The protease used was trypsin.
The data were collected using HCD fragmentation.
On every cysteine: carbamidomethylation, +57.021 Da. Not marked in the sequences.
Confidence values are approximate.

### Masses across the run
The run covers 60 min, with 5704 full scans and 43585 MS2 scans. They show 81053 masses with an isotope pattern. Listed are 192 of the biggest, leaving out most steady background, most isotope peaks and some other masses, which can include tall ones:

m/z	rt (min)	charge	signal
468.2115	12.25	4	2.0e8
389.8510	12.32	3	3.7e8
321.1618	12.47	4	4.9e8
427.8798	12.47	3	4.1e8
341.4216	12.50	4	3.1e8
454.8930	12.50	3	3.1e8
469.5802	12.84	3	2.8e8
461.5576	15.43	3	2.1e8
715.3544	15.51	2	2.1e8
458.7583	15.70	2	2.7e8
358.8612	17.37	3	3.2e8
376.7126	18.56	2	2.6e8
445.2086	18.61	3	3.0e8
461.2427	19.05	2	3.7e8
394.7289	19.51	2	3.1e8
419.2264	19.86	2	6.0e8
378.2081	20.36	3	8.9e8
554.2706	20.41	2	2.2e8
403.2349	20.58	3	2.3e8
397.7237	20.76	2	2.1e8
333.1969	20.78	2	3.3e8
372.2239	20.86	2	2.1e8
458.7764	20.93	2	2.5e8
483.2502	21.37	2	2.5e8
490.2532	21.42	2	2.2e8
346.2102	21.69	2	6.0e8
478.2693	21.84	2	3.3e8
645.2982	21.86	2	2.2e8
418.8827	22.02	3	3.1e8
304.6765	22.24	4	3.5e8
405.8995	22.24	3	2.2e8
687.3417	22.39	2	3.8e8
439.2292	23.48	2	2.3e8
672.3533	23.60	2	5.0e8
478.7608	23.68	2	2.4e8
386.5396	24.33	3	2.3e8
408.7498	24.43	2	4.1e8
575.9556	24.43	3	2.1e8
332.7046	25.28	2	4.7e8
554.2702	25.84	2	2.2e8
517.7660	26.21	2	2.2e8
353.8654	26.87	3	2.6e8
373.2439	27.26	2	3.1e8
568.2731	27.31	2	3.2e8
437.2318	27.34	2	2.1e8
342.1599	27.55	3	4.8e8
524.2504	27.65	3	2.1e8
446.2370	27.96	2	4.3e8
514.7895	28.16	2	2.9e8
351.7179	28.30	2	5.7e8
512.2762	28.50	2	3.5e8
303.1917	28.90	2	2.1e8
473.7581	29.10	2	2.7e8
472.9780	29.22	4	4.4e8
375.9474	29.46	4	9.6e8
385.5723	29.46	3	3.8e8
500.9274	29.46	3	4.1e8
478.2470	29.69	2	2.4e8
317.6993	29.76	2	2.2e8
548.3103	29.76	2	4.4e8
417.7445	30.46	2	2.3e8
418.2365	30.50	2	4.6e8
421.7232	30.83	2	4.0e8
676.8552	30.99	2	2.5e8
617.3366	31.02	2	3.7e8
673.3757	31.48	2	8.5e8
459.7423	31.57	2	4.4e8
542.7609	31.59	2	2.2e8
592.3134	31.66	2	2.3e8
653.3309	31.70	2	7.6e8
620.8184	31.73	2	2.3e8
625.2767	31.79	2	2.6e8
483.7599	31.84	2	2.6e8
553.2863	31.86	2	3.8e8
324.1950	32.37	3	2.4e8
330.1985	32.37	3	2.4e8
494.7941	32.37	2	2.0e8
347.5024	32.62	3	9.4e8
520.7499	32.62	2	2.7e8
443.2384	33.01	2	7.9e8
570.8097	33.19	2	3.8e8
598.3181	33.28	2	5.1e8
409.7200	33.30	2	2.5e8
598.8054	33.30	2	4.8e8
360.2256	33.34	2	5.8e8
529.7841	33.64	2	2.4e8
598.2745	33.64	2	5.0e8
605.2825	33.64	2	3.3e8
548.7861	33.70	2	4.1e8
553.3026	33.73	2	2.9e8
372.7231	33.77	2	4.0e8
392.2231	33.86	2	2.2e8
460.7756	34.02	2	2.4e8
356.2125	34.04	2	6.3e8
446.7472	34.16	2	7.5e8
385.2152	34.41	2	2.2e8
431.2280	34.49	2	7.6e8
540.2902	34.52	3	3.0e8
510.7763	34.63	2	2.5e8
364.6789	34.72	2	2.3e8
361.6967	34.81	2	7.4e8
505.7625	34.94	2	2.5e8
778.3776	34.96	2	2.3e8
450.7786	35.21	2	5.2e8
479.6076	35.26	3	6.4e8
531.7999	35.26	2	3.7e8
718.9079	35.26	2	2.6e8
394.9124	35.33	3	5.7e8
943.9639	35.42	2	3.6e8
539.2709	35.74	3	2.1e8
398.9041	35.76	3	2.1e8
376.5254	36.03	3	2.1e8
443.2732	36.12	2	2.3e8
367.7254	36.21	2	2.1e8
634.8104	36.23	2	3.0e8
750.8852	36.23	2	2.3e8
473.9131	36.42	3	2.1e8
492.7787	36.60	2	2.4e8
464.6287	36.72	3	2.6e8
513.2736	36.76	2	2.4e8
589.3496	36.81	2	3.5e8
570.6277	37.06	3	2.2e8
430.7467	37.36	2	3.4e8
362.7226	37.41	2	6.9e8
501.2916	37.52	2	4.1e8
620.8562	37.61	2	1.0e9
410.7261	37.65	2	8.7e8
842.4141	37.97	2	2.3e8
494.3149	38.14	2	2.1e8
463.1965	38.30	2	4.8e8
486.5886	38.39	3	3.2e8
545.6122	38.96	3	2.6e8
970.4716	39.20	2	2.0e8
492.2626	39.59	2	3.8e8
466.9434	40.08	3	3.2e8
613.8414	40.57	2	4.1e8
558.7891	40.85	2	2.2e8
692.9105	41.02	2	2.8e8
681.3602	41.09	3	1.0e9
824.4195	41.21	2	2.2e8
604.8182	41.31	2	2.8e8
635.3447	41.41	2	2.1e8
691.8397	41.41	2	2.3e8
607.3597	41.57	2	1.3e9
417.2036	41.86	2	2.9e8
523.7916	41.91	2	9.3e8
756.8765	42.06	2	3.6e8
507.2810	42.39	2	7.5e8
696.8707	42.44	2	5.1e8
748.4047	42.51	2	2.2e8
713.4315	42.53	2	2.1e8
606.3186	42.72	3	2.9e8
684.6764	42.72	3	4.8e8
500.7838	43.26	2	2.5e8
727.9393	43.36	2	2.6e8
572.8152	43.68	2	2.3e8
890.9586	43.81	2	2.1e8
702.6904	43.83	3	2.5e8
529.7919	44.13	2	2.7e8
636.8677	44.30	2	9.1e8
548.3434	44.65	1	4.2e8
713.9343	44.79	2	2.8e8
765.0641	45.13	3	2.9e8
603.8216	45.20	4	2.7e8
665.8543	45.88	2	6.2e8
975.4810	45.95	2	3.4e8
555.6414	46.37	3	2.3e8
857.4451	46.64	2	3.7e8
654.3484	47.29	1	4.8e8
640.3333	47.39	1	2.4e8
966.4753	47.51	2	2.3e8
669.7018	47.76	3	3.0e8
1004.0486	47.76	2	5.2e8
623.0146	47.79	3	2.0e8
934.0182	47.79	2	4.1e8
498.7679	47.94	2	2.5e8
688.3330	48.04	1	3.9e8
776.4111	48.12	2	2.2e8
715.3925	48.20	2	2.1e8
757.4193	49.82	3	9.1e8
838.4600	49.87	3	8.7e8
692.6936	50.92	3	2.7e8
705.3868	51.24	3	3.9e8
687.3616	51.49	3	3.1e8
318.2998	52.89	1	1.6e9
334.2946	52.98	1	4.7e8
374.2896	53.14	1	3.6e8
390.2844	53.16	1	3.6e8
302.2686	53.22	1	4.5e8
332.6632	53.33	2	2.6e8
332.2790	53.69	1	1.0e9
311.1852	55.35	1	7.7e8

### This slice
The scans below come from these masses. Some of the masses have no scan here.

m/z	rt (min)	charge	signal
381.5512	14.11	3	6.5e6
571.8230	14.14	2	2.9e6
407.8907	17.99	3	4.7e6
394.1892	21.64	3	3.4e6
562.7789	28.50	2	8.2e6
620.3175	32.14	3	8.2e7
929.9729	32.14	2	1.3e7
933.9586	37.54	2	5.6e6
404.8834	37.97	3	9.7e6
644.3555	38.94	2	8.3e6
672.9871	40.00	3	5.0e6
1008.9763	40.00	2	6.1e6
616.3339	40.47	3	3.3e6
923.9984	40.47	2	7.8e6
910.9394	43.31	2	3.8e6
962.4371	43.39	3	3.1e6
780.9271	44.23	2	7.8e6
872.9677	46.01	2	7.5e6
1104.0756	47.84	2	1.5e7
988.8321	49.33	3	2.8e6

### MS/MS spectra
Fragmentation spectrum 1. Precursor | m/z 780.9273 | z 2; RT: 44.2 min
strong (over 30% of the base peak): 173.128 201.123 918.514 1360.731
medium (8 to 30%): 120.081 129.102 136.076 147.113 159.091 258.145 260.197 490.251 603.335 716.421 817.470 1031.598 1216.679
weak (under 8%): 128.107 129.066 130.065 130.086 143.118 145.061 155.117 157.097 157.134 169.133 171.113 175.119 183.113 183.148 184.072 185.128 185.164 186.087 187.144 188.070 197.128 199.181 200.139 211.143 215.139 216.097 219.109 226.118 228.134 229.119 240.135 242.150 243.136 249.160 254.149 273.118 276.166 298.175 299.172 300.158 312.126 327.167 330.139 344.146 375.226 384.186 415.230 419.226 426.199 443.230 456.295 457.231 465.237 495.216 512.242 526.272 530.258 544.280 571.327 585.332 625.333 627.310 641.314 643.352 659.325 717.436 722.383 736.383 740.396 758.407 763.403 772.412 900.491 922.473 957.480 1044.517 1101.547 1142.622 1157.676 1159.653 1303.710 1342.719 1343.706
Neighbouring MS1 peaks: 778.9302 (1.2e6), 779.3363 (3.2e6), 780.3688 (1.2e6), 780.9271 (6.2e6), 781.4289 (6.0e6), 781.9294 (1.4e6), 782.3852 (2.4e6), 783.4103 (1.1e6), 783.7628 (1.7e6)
Fragment annotation: 129.10 -> y1-H2O; 130.09 -> y1-NH3; 145.06 -> internal-GS; 147.11 -> y1; 157.10 -> internal-VG; 173.13 -> a2; 183.11 -> b2-H2O; 186.09 -> internal-GQ; 187.14 -> internal-IT-CO; 197.13 -> internal-IT-H2O; 201.12 -> b2; 215.14 -> internal-IT; 229.12 -> internal-LD; 240.14 -> b3-H2O; 242.15 -> internal-QI; 258.15 -> b3; 260.20 -> y2; 273.12 -> internal-SGQ; 299.17 -> internal-GQI; 327.17 -> b4-H2O; 330.14 -> internal-GSGQ; 344.15 -> internal-LDD; 375.23 -> y3; 384.19 -> b5-H2O; 457.23 -> internal-ILDD; 490.25 -> y4; 512.24 -> b6-H2O; 530.26 -> b6; 571.33 -> y10-H2O++; 603.34 -> y5; 625.33 -> b7-H2O; 716.42 -> y6; 772.41 -> p-NH3++; 817.47 -> y7; 918.51 -> y8; 1031.60 -> y9; 1142.62 -> y10-NH3; 1159.65 -> y10; 1216.68 -> y11; 1303.71 -> y12; 1342.72 -> y13-H2O; 1343.71 -> y13-NH3; 1360.73 -> y13
Proposed peptide: TVGSGQITTILDDIK - 0.99

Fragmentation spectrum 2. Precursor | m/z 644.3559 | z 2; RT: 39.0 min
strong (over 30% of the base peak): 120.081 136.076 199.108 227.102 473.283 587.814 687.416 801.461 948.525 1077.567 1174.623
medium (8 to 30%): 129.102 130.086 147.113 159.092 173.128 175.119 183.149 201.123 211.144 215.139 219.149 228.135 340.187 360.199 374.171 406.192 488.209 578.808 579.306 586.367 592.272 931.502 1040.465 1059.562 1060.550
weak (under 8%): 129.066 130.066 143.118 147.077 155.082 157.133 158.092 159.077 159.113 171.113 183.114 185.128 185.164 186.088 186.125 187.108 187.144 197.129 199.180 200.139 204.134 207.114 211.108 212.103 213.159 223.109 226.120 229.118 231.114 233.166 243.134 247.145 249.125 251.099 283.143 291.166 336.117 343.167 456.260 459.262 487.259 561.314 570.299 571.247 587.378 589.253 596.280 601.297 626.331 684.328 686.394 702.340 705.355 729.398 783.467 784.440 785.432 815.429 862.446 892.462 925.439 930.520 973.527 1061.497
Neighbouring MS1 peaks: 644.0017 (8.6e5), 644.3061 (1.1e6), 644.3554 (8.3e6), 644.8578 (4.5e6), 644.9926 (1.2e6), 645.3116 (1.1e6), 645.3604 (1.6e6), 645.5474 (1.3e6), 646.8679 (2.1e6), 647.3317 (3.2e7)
Fragment annotation: 120.08 -> immonium F; 143.12 -> internal-IG-CO; 158.09 -> y1-NH3; 171.11 -> internal-IG; 175.12 -> y1; 183.15 -> a2; 186.09 -> internal-GQ; 187.14 -> internal-TI-CO; 197.13 -> internal-TI-H2O; 199.11 -> internal-PE-CO; 211.14 -> b2; 215.14 -> internal-TI; 227.10 -> internal-PE; 340.19 -> b3; 360.20 -> y3; 374.17 -> internal-PEF; 456.26 -> y4-NH3; 459.26 -> a4; 473.28 -> y4; 487.26 -> b4; 578.81 -> y10-H2O++; 579.31 -> y10-NH3++; 586.37 -> y5; 587.81 -> y10++; 601.30 -> b5; 687.42 -> y6; 702.34 -> b6; 801.46 -> y7; 815.43 -> b7; 930.52 -> y8-H2O; 931.50 -> y8-NH3; 948.53 -> y8; 1059.56 -> y9-H2O; 1060.55 -> y9-NH3; 1077.57 -> y9; 1174.62 -> y10
Proposed peptide: IPEFNTIIGQR - 0.99

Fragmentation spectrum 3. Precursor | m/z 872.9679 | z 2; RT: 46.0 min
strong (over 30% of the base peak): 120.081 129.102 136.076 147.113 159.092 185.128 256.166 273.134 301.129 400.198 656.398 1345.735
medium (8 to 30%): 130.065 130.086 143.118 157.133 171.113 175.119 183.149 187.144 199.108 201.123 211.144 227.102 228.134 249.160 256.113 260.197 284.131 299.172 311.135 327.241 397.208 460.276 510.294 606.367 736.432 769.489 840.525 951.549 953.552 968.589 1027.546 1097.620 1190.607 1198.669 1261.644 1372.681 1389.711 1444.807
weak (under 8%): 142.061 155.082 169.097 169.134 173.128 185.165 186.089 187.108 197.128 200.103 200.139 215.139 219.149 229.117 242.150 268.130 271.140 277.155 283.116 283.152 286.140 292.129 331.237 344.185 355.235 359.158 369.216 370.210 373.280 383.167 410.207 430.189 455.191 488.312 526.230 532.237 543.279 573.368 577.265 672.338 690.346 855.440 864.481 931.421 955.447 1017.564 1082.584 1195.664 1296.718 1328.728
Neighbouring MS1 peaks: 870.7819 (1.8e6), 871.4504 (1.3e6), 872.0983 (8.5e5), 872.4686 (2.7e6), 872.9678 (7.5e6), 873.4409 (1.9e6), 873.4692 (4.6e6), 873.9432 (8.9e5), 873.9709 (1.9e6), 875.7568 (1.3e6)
Fragment annotation: 120.08 -> immonium F; 129.10 -> y1-H2O; 130.09 -> y1-NH3; 147.11 -> y1; 157.13 -> internal-AL-CO; 159.09 -> immonium W; 169.10 -> internal-PA; 183.15 -> internal-LP-CO; 185.13 -> internal-AL; 200.10 -> internal-QA; 201.12 -> internal-DL-CO; 211.14 -> internal-LP; 229.12 -> internal-DL; 260.20 -> y2; 273.13 -> a2; 283.12 -> b2-H2O; 301.13 -> b2; 359.16 -> internal-TEQ; 373.28 -> y3; 397.21 -> internal-LPAD; 400.20 -> b3; 488.31 -> y4; 510.29 -> internal-PADLI; 656.40 -> y6; 769.49 -> y7; 840.53 -> y8; 951.55 -> y9-NH3; 1097.62 -> y10; 1198.67 -> y11; 1345.74 -> y12; 1444.81 -> y13
Proposed peptide: NWVFTEQALPADLIK - 0.99

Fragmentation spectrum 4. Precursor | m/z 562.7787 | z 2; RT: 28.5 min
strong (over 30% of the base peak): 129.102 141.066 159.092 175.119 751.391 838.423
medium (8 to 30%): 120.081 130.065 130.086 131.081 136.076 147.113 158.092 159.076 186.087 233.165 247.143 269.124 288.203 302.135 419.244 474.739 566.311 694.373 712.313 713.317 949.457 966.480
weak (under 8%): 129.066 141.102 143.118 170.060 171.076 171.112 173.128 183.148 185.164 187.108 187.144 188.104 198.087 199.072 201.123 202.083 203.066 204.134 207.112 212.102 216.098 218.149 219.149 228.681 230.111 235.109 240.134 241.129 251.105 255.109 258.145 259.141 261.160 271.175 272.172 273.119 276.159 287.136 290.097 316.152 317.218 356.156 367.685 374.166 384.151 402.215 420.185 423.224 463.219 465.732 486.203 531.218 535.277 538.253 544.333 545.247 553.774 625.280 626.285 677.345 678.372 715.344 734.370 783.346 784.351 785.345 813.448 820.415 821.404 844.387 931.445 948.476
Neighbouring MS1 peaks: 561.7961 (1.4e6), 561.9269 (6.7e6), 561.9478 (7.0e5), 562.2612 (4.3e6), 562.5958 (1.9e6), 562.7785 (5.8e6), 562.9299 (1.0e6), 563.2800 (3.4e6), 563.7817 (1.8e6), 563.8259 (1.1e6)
Fragment annotation: 120.08 -> immonium F; 131.08 -> a2; 141.07 -> b2-H2O; 158.09 -> y1-NH3; 159.08 -> b2; 175.12 -> y1; 186.09 -> internal-GQ; 188.10 -> internal-QS-CO; 198.09 -> internal-QS-H2O; 212.10 -> internal-TQ-H2O; 216.10 -> internal-QS; 230.11 -> internal-TQ; 255.11 -> internal-QSG-H2O; 259.14 -> a3; 269.12 -> b3-H2O; 271.18 -> y2-NH3; 273.12 -> internal-QSG; 287.14 -> b3; 288.20 -> y2; 356.16 -> b4-H2O; 367.69 -> y6-NH3++; 374.17 -> b4; 402.22 -> y3-NH3; 419.24 -> y3; 420.19 -> internal-SGQF; 474.74 -> y8-H2O++; 553.77 -> p-H2O++; 566.31 -> y4; 677.35 -> y5-NH3; 694.37 -> y5; 734.37 -> y6-NH3; 751.39 -> y6; 820.42 -> y7-H2O; 821.40 -> y7-NH3; 838.42 -> y7; 948.48 -> y8-H2O; 949.46 -> y8-NH3; 966.48 -> y8
Proposed peptide: GTQSGQFMIR - 0.99

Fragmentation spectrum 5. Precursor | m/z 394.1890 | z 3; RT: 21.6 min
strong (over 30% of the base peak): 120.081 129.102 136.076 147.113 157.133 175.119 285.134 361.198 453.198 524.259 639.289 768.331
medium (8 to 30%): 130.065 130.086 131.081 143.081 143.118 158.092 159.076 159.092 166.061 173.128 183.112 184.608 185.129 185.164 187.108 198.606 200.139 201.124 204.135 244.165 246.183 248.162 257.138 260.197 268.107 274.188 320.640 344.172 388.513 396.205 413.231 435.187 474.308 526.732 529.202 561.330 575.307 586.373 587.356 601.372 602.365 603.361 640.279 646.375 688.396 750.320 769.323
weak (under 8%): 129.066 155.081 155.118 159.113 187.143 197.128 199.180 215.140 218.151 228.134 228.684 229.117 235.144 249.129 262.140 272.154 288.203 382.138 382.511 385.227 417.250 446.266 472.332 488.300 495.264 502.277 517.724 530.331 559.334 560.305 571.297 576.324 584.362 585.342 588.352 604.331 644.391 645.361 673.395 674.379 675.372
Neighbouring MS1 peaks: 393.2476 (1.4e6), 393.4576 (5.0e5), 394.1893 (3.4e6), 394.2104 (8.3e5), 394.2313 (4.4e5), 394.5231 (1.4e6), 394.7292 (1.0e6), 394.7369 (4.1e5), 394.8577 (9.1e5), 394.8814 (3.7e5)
Fragment annotation: 120.08 -> immonium F; 136.08 -> immonium Y; 158.09 -> y1-NH3; 159.09 -> immonium W; 175.12 -> y1; 198.61 -> b3-NH3++; 320.64 -> b5-NH3++; 344.17 -> y2-NH3; 361.20 -> y2; 382.14 -> internal-HED; 388.51 -> p-NH3+++; 396.21 -> b3-NH3; 413.23 -> b3; 453.20 -> y6++; 517.72 -> y7-H2O++; 524.26 -> y3; 526.73 -> y7++; 529.20 -> internal-FHED; 639.29 -> y4; 750.32 -> y5-H2O; 768.33 -> y5
Proposed peptide: KFHEDYWR - 0.99

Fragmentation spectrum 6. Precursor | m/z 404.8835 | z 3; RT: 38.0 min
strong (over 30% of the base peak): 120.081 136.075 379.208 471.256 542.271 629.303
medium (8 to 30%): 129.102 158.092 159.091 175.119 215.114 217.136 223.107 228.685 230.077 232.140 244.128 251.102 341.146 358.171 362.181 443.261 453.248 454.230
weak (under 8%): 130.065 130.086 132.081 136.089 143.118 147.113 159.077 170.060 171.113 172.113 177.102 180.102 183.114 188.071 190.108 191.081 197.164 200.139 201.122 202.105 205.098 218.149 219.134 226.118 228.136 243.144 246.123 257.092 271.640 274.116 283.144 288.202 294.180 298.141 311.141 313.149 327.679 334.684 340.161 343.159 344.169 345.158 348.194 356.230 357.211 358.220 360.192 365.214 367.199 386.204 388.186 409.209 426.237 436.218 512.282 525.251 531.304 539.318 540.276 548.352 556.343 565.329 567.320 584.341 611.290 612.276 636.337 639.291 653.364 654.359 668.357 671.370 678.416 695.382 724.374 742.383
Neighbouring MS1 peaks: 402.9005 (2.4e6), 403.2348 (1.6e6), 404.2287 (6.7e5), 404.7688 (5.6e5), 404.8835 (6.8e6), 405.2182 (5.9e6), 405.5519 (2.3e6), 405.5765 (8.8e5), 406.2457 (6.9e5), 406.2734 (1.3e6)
Fragment annotation: 120.08 -> immonium F; 136.08 -> immonium Y; 158.09 -> y1-NH3; 175.12 -> y1; 177.10 -> internal-FG-CO; 183.11 -> internal-LS-H2O; 190.11 -> y3++; 200.14 -> internal-NL-CO; 201.12 -> internal-LS; 205.10 -> internal-FG; 215.11 -> y2-NH3; 223.11 -> internal-SY-CO; 226.12 -> b2-H2O; 228.14 -> internal-NL; 230.08 -> internal-DN; 232.14 -> y2; 244.13 -> b2; 251.10 -> internal-SY; 271.64 -> y4++; 283.14 -> internal-YF-CO; 311.14 -> internal-YF; 327.68 -> b6-NH3++; 340.16 -> b3-H2O; 341.15 -> b3-NH3; 343.16 -> internal-DNL; 358.17 -> b3; 362.18 -> y3-NH3; 379.21 -> y3; 409.21 -> b7-NH3++; 443.26 -> a4; 453.25 -> b4-H2O; 454.23 -> b4-NH3; 471.26 -> b4; 542.27 -> y4; 556.34 -> a5; 584.34 -> b5; 611.29 -> y5-H2O; 612.28 -> y5-NH3; 629.30 -> y5; 653.36 -> b6-H2O; 671.37 -> b6; 724.37 -> y6-H2O; 742.38 -> y6
Proposed peptide: KDNLLSYFGR - 0.99

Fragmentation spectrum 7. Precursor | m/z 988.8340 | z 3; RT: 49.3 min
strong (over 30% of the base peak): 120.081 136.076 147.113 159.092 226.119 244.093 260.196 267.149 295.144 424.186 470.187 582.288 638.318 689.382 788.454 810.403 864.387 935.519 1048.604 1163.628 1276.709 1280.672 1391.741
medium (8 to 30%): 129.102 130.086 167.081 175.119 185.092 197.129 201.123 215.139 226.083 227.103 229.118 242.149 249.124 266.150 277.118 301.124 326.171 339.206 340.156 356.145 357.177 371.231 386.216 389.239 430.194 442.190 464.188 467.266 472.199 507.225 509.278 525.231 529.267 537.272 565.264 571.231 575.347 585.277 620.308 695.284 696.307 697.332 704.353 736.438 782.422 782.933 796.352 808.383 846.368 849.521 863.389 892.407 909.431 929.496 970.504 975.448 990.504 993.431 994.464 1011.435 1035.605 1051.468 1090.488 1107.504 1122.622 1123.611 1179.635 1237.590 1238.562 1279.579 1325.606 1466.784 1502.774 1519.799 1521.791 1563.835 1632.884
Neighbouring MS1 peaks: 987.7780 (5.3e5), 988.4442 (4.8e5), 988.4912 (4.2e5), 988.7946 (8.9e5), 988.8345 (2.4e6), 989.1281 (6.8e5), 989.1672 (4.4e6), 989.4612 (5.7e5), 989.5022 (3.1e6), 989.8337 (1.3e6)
Fragment annotation: 120.08 -> immonium F; 129.10 -> y1-H2O; 130.09 -> y1-NH3; 147.11 -> y1; 197.13 -> internal-IT-H2O; 201.12 -> internal-DL-CO; 215.14 -> internal-IT; 226.08 -> internal-EN-H2O; 226.12 -> internal-PQ; 227.10 -> internal-PE; 229.12 -> internal-DL; 242.15 -> internal-QL; 244.09 -> internal-EN; 249.12 -> internal-FE-CO; 260.20 -> y2; 267.15 -> a2; 277.12 -> internal-FE; 295.14 -> b2; 356.15 -> internal-PEE; 357.18 -> internal-LQD; 371.23 -> y3-H2O; 386.22 -> y7-NH3++; 389.24 -> y3; 424.19 -> b3; 430.19 -> internal-NSVE; 470.19 -> internal-PEEN; 509.28 -> a4; 537.27 -> b4; 582.29 -> internal-PQLQD; 620.31 -> b5-H2O; 638.32 -> b5; 689.38 -> y6; 788.45 -> y7; 929.50 -> y16++; 935.52 -> y8; 975.45 -> b8-H2O; 1048.60 -> y9; 1107.50 -> b9; 1163.63 -> y10; 1276.71 -> y11; 1391.74 -> y12; 1502.77 -> y13-NH3; 1519.80 -> y13; 1632.88 -> y14
Proposed peptide: FFEITPEENPQLQDLDIFVNSVEIK - 0.99

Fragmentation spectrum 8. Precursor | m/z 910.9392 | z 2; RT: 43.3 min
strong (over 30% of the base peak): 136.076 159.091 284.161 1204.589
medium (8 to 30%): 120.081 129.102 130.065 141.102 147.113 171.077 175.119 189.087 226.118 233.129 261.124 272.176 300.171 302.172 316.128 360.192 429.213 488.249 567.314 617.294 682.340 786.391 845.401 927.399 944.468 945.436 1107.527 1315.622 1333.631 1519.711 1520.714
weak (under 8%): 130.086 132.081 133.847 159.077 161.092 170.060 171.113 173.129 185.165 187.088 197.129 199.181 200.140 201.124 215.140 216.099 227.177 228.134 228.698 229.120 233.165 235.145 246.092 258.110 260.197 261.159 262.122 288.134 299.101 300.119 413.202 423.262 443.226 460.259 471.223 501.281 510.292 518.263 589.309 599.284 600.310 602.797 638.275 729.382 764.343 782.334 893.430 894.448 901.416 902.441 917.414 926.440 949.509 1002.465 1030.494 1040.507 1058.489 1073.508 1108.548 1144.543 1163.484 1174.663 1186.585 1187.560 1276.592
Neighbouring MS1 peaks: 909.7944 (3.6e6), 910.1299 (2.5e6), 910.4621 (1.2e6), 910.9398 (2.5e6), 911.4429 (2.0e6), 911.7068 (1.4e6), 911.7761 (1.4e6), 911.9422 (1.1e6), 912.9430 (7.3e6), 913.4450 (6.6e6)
Fragment annotation: 129.10 -> y1-H2O; 130.09 -> y1-NH3; 136.08 -> immonium Y; 147.11 -> y1; 159.09 -> immonium W; 161.09 -> a2; 171.08 -> b2-H2O; 189.09 -> b2; 197.13 -> internal-TL-H2O; 215.14 -> internal-TL; 233.13 -> internal-PY-CO; 260.20 -> y2; 261.12 -> internal-PY; 272.18 -> internal-LW-CO; 284.16 -> b3-H2O; 288.13 -> internal-WE-CO; 300.17 -> internal-LW; 302.17 -> b3; 316.13 -> internal-WE; 360.19 -> internal-PYV; 423.26 -> y3; 429.21 -> internal-LWE; 488.25 -> b4; 510.29 -> y4; 567.31 -> y5; 599.28 -> b5-H2O; 602.80 -> y10++; 617.29 -> b5; 682.34 -> y6; 845.40 -> y7; 944.47 -> y8; 1107.53 -> y9; 1186.59 -> y10-H2O; 1187.56 -> y10-NH3; 1204.59 -> y10; 1315.62 -> y11-H2O; 1333.63 -> y11; 1519.71 -> y12; 1520.71 -> y12 isotope
Proposed peptide: STLWEPYVYDGSYIK - 0.99

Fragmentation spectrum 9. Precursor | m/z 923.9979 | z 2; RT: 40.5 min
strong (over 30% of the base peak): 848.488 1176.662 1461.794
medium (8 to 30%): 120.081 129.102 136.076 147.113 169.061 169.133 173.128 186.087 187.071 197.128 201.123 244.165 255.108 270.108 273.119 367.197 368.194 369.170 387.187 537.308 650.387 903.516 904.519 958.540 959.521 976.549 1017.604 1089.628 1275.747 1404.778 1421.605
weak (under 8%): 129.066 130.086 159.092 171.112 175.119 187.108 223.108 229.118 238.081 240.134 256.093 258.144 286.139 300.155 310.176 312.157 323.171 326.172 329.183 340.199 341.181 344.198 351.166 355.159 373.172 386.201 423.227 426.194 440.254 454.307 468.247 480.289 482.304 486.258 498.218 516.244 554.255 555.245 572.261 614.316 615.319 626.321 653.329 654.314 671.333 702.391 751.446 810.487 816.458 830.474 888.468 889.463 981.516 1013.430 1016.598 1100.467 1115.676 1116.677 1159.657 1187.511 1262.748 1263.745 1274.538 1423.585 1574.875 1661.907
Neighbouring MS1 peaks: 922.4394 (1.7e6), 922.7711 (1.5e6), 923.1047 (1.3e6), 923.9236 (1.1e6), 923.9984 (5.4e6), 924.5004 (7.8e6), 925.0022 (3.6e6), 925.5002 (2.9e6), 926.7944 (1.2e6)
Fragment annotation: 129.10 -> y1-H2O; 130.09 -> y1-NH3; 136.08 -> immonium Y; 147.11 -> y1; 169.06 -> b2-NH3; 171.11 -> internal-LG; 173.13 -> internal-SL-CO; 186.09 -> b2; 187.07 -> internal-GE; 187.11 -> internal-VS; 201.12 -> internal-SL; 229.12 -> internal-EV; 240.13 -> internal-SLG-H2O; 255.11 -> b3-H2O; 256.09 -> b3-NH3; 258.14 -> internal-SLG; 273.12 -> b3; 286.14 -> internal-GEV; 300.16 -> internal-LGE; 310.18 -> y2; 329.18 -> internal-QSL; 367.20 -> y3; 368.19 -> b4-H2O; 373.17 -> internal-GEVS; 386.20 -> b4; 387.19 -> internal-SLGE; 426.19 -> b5-NH3; 537.31 -> y5; 554.26 -> b6-H2O; 555.25 -> b6-NH3; 572.26 -> b6; 650.39 -> y6; 653.33 -> b7-H2O; 654.31 -> b7-NH3; 671.33 -> b7; 830.47 -> y8-H2O; 848.49 -> y8; 958.54 -> y9-H2O; 959.52 -> y9-NH3; 976.55 -> y9; 1089.63 -> y10; 1176.66 -> y11; 1404.78 -> y13; 1461.79 -> y14; 1574.88 -> y15; 1661.91 -> y16
Proposed peptide: GQSLGEVSLQPTLGIGYK - 0.99

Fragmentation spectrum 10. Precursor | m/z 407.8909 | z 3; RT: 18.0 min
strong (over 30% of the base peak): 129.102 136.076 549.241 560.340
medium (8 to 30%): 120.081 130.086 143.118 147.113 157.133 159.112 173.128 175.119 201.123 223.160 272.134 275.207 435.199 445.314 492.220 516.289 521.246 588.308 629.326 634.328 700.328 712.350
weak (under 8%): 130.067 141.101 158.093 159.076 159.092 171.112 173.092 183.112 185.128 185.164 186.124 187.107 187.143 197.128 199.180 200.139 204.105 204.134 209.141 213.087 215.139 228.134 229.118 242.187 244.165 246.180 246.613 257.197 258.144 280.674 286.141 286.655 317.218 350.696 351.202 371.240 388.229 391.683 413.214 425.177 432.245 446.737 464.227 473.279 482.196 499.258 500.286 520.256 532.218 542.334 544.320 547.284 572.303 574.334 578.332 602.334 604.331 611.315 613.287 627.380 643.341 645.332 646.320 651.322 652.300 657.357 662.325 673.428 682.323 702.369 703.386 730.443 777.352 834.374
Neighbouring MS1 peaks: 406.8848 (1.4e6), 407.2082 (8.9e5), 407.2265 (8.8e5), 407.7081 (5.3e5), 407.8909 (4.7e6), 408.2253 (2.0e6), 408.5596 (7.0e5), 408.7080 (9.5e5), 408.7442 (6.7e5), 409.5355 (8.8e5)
Fragment annotation: 129.10 -> y1-H2O; 130.09 -> y1-NH3; 136.08 -> immonium Y; 143.12 -> internal-GI-CO; 147.11 -> y1; 171.11 -> internal-GI; 201.12 -> internal-ID-CO; 223.16 -> y4++; 228.13 -> internal-GGI; 229.12 -> internal-ID; 242.19 -> internal-LK; 246.61 -> b4++; 257.20 -> y2-H2O; 272.13 -> b2; 275.21 -> y2; 280.67 -> y5++; 286.14 -> internal-GID; 435.20 -> b3; 445.31 -> y4; 464.23 -> a4; 492.22 -> b4; 521.25 -> a5; 532.22 -> b5-NH3; 542.33 -> y5-H2O; 549.24 -> b5; 560.34 -> y5; 634.33 -> a6; 662.33 -> b6; 673.43 -> y6; 730.44 -> y7; 777.35 -> b7; 834.37 -> b8
Proposed peptide: RDYGGIDGLKK - 0.99

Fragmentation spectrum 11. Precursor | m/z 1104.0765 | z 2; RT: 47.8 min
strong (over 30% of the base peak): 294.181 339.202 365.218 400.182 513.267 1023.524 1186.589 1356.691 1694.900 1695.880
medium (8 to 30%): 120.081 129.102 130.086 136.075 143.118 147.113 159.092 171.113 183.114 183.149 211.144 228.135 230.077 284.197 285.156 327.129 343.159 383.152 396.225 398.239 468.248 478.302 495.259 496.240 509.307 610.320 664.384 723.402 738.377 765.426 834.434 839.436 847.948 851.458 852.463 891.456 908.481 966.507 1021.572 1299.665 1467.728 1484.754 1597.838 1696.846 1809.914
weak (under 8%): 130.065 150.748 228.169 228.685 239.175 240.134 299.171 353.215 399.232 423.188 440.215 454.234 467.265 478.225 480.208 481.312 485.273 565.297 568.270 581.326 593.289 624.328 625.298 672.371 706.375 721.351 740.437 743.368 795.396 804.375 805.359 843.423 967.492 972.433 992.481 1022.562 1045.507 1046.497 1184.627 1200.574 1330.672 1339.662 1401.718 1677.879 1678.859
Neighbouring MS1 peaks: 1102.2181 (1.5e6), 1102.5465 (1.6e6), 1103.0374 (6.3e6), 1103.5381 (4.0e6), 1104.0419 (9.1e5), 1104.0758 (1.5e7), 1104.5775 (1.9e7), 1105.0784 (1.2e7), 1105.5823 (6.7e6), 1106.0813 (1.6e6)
Fragment annotation: none
Proposed peptide: not identified

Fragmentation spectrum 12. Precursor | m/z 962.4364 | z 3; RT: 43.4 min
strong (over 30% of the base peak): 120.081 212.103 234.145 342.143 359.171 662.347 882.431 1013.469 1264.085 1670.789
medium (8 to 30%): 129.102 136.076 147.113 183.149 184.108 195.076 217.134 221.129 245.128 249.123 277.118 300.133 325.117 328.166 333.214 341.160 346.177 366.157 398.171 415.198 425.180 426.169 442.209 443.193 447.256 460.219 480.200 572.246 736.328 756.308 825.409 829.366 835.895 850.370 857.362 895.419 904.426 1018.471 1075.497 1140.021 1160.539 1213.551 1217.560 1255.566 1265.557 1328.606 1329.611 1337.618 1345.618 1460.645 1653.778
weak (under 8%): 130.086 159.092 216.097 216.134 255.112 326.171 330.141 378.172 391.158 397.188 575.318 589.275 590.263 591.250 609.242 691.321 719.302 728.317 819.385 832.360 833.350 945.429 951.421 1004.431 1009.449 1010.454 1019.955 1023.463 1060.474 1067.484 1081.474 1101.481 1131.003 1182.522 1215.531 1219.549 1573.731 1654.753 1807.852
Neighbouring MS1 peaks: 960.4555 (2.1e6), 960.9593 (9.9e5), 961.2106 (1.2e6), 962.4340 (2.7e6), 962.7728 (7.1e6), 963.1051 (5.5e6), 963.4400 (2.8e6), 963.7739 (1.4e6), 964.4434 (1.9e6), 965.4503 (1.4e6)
Fragment annotation: 120.08 -> immonium F; 129.10 -> y1-H2O; 130.09 -> y1-NH3; 136.08 -> immonium Y; 147.11 -> y1; 184.11 -> a2; 195.08 -> b2-NH3; 212.10 -> b2; 216.10 -> internal-SQ; 216.13 -> y2-H2O; 217.13 -> internal-PF-CO; 221.13 -> internal-FT-CO; 234.15 -> y2; 245.13 -> internal-PF; 249.12 -> internal-FT; 277.12 -> internal-FE; 326.17 -> internal-PID; 328.17 -> internal-PFT-H2O; 330.14 -> internal-SQN; 333.21 -> y3; 341.16 -> b3-H2O; 342.14 -> b3-NH3; 346.18 -> internal-PFT; 359.17 -> b3; 366.16 -> internal-PMH; 391.16 -> internal-FEN; 442.21 -> b4-H2O; 443.19 -> b4-NH3; 447.26 -> y4; 460.22 -> b4; 480.20 -> internal-NPMH; 575.32 -> y5; 589.28 -> b5-H2O; 590.26 -> b5-NH3; 662.35 -> y6; 691.32 -> internal-PMHPID; 719.30 -> b6-NH3; 736.33 -> b6; 825.41 -> y7; 832.36 -> b7-H2O; 833.35 -> b7-NH3; 835.90 -> y15++; 850.37 -> b7; 882.43 -> y8; 895.42 -> y16-H2O++; 904.43 -> y16++; 1013.47 -> y9; 1018.47 -> y18++; 1075.50 -> y19++; 1131.00 -> y20-H2O++; 1140.02 -> y20++; 1160.54 -> y10; 1213.55 -> y21++; 1215.53 -> b10; 1217.56 -> y11; 1255.57 -> y22-NH3++; 1264.09 -> y22++; 1328.61 -> y12-NH3; 1329.61 -> y12-NH3 isotope; 1337.62 -> y23++; 1345.62 -> y12; 1460.65 -> y13; 1573.73 -> y14; 1670.79 -> y15; 1807.85 -> y16
Proposed peptide: NPFTFENPMHPIDQGFMGYSQNVSK - 0.99

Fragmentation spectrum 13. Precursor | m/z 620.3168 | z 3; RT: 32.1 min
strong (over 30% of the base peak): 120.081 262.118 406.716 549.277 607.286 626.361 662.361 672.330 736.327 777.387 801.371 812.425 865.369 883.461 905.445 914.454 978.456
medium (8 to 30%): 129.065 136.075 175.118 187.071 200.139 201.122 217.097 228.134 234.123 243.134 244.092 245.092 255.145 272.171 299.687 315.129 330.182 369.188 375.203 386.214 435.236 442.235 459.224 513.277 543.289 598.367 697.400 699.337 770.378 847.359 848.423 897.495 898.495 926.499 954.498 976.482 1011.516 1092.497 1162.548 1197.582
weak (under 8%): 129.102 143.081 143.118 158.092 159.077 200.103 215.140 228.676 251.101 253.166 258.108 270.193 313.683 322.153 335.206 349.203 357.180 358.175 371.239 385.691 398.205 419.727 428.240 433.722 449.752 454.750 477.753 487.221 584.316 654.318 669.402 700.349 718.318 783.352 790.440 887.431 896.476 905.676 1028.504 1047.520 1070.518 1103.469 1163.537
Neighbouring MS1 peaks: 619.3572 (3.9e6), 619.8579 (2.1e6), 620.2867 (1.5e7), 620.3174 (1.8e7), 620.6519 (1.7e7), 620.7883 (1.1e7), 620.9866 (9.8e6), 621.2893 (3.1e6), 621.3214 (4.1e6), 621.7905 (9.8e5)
Fragment annotation: 129.07 -> internal-AG; 136.08 -> immonium Y; 143.08 -> internal-AA; 158.09 -> y1-NH3; 159.08 -> internal-AD-CO; 175.12 -> y1; 187.07 -> internal-AD; 200.10 -> internal-AAG; 200.14 -> internal-NI-CO; 228.13 -> internal-NI; 244.09 -> internal-EN; 253.17 -> b2-NH3; 255.15 -> y2-NH3; 258.11 -> internal-ADA; 270.19 -> b2; 272.17 -> y2; 313.68 -> b5++; 315.13 -> internal-DAAG; 349.20 -> b6++; 369.19 -> y3-NH3; 371.24 -> a3; 386.21 -> y3; 398.21 -> b7-NH3++; 406.72 -> b7++; 433.72 -> b8-NH3++; 442.24 -> b8++; 477.75 -> b9++; 513.28 -> b4; 549.28 -> y4; 598.37 -> a5; 626.36 -> b5; 662.36 -> y5; 669.40 -> a6; 697.40 -> b6; 777.39 -> y6; 812.43 -> b7; 848.42 -> y7; 883.46 -> b8; 887.43 -> y8-H2O; 905.45 -> y8; 926.50 -> a9; 954.50 -> b9; 976.48 -> y9; 1011.52 -> b10; 1047.52 -> y10; 1162.55 -> y11; 1197.58 -> b12
Proposed peptide: IRENIADAAGADLYNPR - 0.99

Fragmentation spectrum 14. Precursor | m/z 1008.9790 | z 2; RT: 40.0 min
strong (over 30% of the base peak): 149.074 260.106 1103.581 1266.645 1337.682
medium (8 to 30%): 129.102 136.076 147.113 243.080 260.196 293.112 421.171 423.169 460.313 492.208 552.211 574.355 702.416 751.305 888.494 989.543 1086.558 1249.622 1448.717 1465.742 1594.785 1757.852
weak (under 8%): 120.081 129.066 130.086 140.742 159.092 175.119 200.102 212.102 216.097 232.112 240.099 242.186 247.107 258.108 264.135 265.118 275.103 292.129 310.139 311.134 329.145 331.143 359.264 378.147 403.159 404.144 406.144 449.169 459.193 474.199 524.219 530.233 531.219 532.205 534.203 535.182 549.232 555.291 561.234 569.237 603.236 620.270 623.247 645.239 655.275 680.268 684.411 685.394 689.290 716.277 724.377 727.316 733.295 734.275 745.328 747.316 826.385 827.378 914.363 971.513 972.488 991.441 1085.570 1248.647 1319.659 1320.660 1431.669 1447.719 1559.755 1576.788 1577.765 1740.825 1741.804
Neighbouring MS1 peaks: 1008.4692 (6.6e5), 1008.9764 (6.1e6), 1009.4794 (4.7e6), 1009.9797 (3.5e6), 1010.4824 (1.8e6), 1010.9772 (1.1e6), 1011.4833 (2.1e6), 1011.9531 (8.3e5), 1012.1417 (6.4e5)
Fragment annotation: 129.10 -> y1-H2O; 130.09 -> y1-NH3; 136.08 -> immonium Y; 147.11 -> y1; 159.09 -> immonium W; 200.10 -> internal-QA; 216.10 -> internal-NT; 232.11 -> a2; 240.10 -> internal-EQ-H2O; 242.19 -> y2-H2O; 243.08 -> b2-NH3; 258.11 -> internal-EQ; 260.11 -> b2; 260.20 -> y2; 264.14 -> internal-QY-CO; 265.12 -> internal-YE-CO; 275.10 -> internal-YE-H2O; 292.13 -> internal-QY; 293.11 -> internal-YE; 311.13 -> internal-EQA-H2O; 329.15 -> internal-EQA; 359.26 -> y3; 403.16 -> internal-QYE-H2O; 406.14 -> b3-NH3; 421.17 -> internal-QYE; 423.17 -> b3; 460.31 -> y4; 492.21 -> internal-YEQA; 524.22 -> a4; 530.23 -> internal-NTWQ; 534.20 -> b4-H2O; 535.18 -> b4-NH3; 549.23 -> internal-QYEQ; 552.21 -> b4; 574.36 -> y5; 680.27 -> b5; 685.39 -> y6-NH3; 702.42 -> y6; 733.30 -> b6-H2O; 734.28 -> b6-NH3; 751.31 -> b6; 888.49 -> y7; 914.36 -> b7; 989.54 -> y8; 1085.57 -> y9-H2O; 1086.56 -> y9-NH3; 1103.58 -> y9; 1249.62 -> y10-NH3; 1266.65 -> y10; 1320.66 -> y11-NH3; 1337.68 -> y11; 1447.72 -> y12-H2O; 1448.72 -> y12-NH3; 1465.74 -> y12; 1577.77 -> y13-NH3; 1594.79 -> y13; 1740.83 -> y14-NH3; 1757.85 -> y14
Proposed peptide: MQYEQAYNTWQNTVLK - 0.99

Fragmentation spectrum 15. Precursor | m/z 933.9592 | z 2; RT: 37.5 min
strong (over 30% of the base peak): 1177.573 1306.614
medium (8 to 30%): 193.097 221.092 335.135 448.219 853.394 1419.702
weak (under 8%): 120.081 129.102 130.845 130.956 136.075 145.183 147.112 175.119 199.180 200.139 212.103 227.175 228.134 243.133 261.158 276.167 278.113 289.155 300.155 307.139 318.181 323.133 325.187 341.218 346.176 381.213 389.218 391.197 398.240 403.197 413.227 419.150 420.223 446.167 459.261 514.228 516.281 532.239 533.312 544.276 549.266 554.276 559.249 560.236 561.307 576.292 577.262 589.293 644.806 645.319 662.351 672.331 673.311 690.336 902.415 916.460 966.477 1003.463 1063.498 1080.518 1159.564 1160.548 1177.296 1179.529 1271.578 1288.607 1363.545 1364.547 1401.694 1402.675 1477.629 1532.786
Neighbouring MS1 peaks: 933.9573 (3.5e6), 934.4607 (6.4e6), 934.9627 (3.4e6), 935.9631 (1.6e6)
Fragment annotation: 136.08 -> immonium Y; 175.12 -> y1; 193.10 -> a2; 199.18 -> internal-LL-CO; 200.14 -> internal-NL-CO; 212.10 -> internal-PN; 221.09 -> b2; 227.18 -> internal-LL; 228.13 -> internal-NL; 243.13 -> internal-LE; 276.17 -> y2; 278.11 -> internal-YN; 307.14 -> a3; 325.19 -> internal-PNI; 335.14 -> b3; 341.22 -> internal-NLL; 391.20 -> internal-YNL; 413.23 -> y3; 420.22 -> a4; 448.22 -> b4; 544.28 -> b5-NH3; 561.31 -> b5; 576.29 -> y4; 589.29 -> y9++; 644.81 -> y10-H2O++; 672.33 -> b6-H2O; 853.39 -> y6; 966.48 -> y7; 1063.50 -> y8-NH3; 1080.52 -> y8; 1288.61 -> y10-H2O; 1306.61 -> y10; 1401.69 -> y11-H2O; 1402.68 -> y11-NH3; 1419.70 -> y11; 1532.79 -> y12
Proposed peptide: GYNLLEPNIYNYHTR - 0.99

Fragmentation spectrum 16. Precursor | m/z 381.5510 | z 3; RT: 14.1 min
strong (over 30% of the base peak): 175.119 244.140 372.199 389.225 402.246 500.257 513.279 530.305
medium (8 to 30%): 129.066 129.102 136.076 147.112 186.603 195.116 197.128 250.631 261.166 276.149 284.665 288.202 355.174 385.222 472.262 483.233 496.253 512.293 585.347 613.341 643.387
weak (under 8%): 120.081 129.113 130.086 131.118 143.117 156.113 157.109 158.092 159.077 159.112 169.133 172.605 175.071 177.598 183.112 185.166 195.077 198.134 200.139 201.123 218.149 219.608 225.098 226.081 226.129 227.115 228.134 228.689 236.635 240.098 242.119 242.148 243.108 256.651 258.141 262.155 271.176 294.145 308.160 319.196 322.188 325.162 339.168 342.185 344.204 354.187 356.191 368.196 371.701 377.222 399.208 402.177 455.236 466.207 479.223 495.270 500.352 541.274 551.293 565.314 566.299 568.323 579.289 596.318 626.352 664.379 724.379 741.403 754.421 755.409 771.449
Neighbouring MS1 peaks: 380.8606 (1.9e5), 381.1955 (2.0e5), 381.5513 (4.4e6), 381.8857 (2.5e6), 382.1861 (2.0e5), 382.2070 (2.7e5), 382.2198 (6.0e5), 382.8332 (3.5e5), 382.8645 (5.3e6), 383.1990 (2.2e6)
Fragment annotation: 129.11 -> a1; 157.11 -> y1-H2O; 158.09 -> y1-NH3; 175.12 -> y1; 177.60 -> b3-H2O++; 186.60 -> b3++; 200.14 -> internal-NL-CO; 226.13 -> b2-H2O; 227.12 -> b2-NH3; 228.13 -> internal-NL; 242.12 -> b4-NH3++; 242.15 -> internal-QL; 243.11 -> internal-QN; 244.14 -> b2; 250.63 -> b4++; 271.18 -> y2-NH3; 288.20 -> y2; 344.20 -> a3; 354.19 -> b3-H2O; 355.17 -> b3-NH3; 356.19 -> internal-LQN; 372.20 -> b3; 385.22 -> y3-NH3; 402.25 -> y3; 472.26 -> a4; 483.23 -> b4-NH3; 500.26 -> b4; 512.29 -> y4-H2O; 513.28 -> y4-NH3; 530.31 -> y4; 585.35 -> a5; 596.32 -> b5-NH3; 613.34 -> b5; 643.39 -> y5; 724.38 -> b6-NH3; 741.40 -> b6; 754.42 -> y6-NH3; 771.45 -> y6
Proposed peptide: RSQQLQNLR - 0.99

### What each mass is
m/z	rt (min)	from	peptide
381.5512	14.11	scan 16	RSQQLQNLR
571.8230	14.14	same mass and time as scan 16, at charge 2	RSQQLQNLR
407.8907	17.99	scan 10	RDYGGIDGLKK
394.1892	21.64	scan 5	KFHEDYWR
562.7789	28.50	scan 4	GTQSGQFMIR
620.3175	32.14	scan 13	IRENIADAAGADLYNPR
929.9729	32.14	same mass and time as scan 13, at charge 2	IRENIADAAGADLYNPR
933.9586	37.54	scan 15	GYNLLEPNIYNYHTR
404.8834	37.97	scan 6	KDNLLSYFGR
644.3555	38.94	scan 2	IPEFNTIIGQR
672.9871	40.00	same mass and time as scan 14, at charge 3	MQYEQAYNTWQNTVLK
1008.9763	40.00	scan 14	MQYEQAYNTWQNTVLK
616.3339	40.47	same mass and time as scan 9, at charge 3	GQSLGEVSLQPTLGIGYK
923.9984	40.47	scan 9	GQSLGEVSLQPTLGIGYK
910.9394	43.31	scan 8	STLWEPYVYDGSYIK
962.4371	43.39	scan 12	NPFTFENPMHPIDQGFMGYSQNVSK
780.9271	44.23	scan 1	TVGSGQITTILDDIK
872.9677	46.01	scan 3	NWVFTEQALPADLIK
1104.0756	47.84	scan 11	no label
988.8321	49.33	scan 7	FFEITPEENPQLQDLDIFVNSVEIK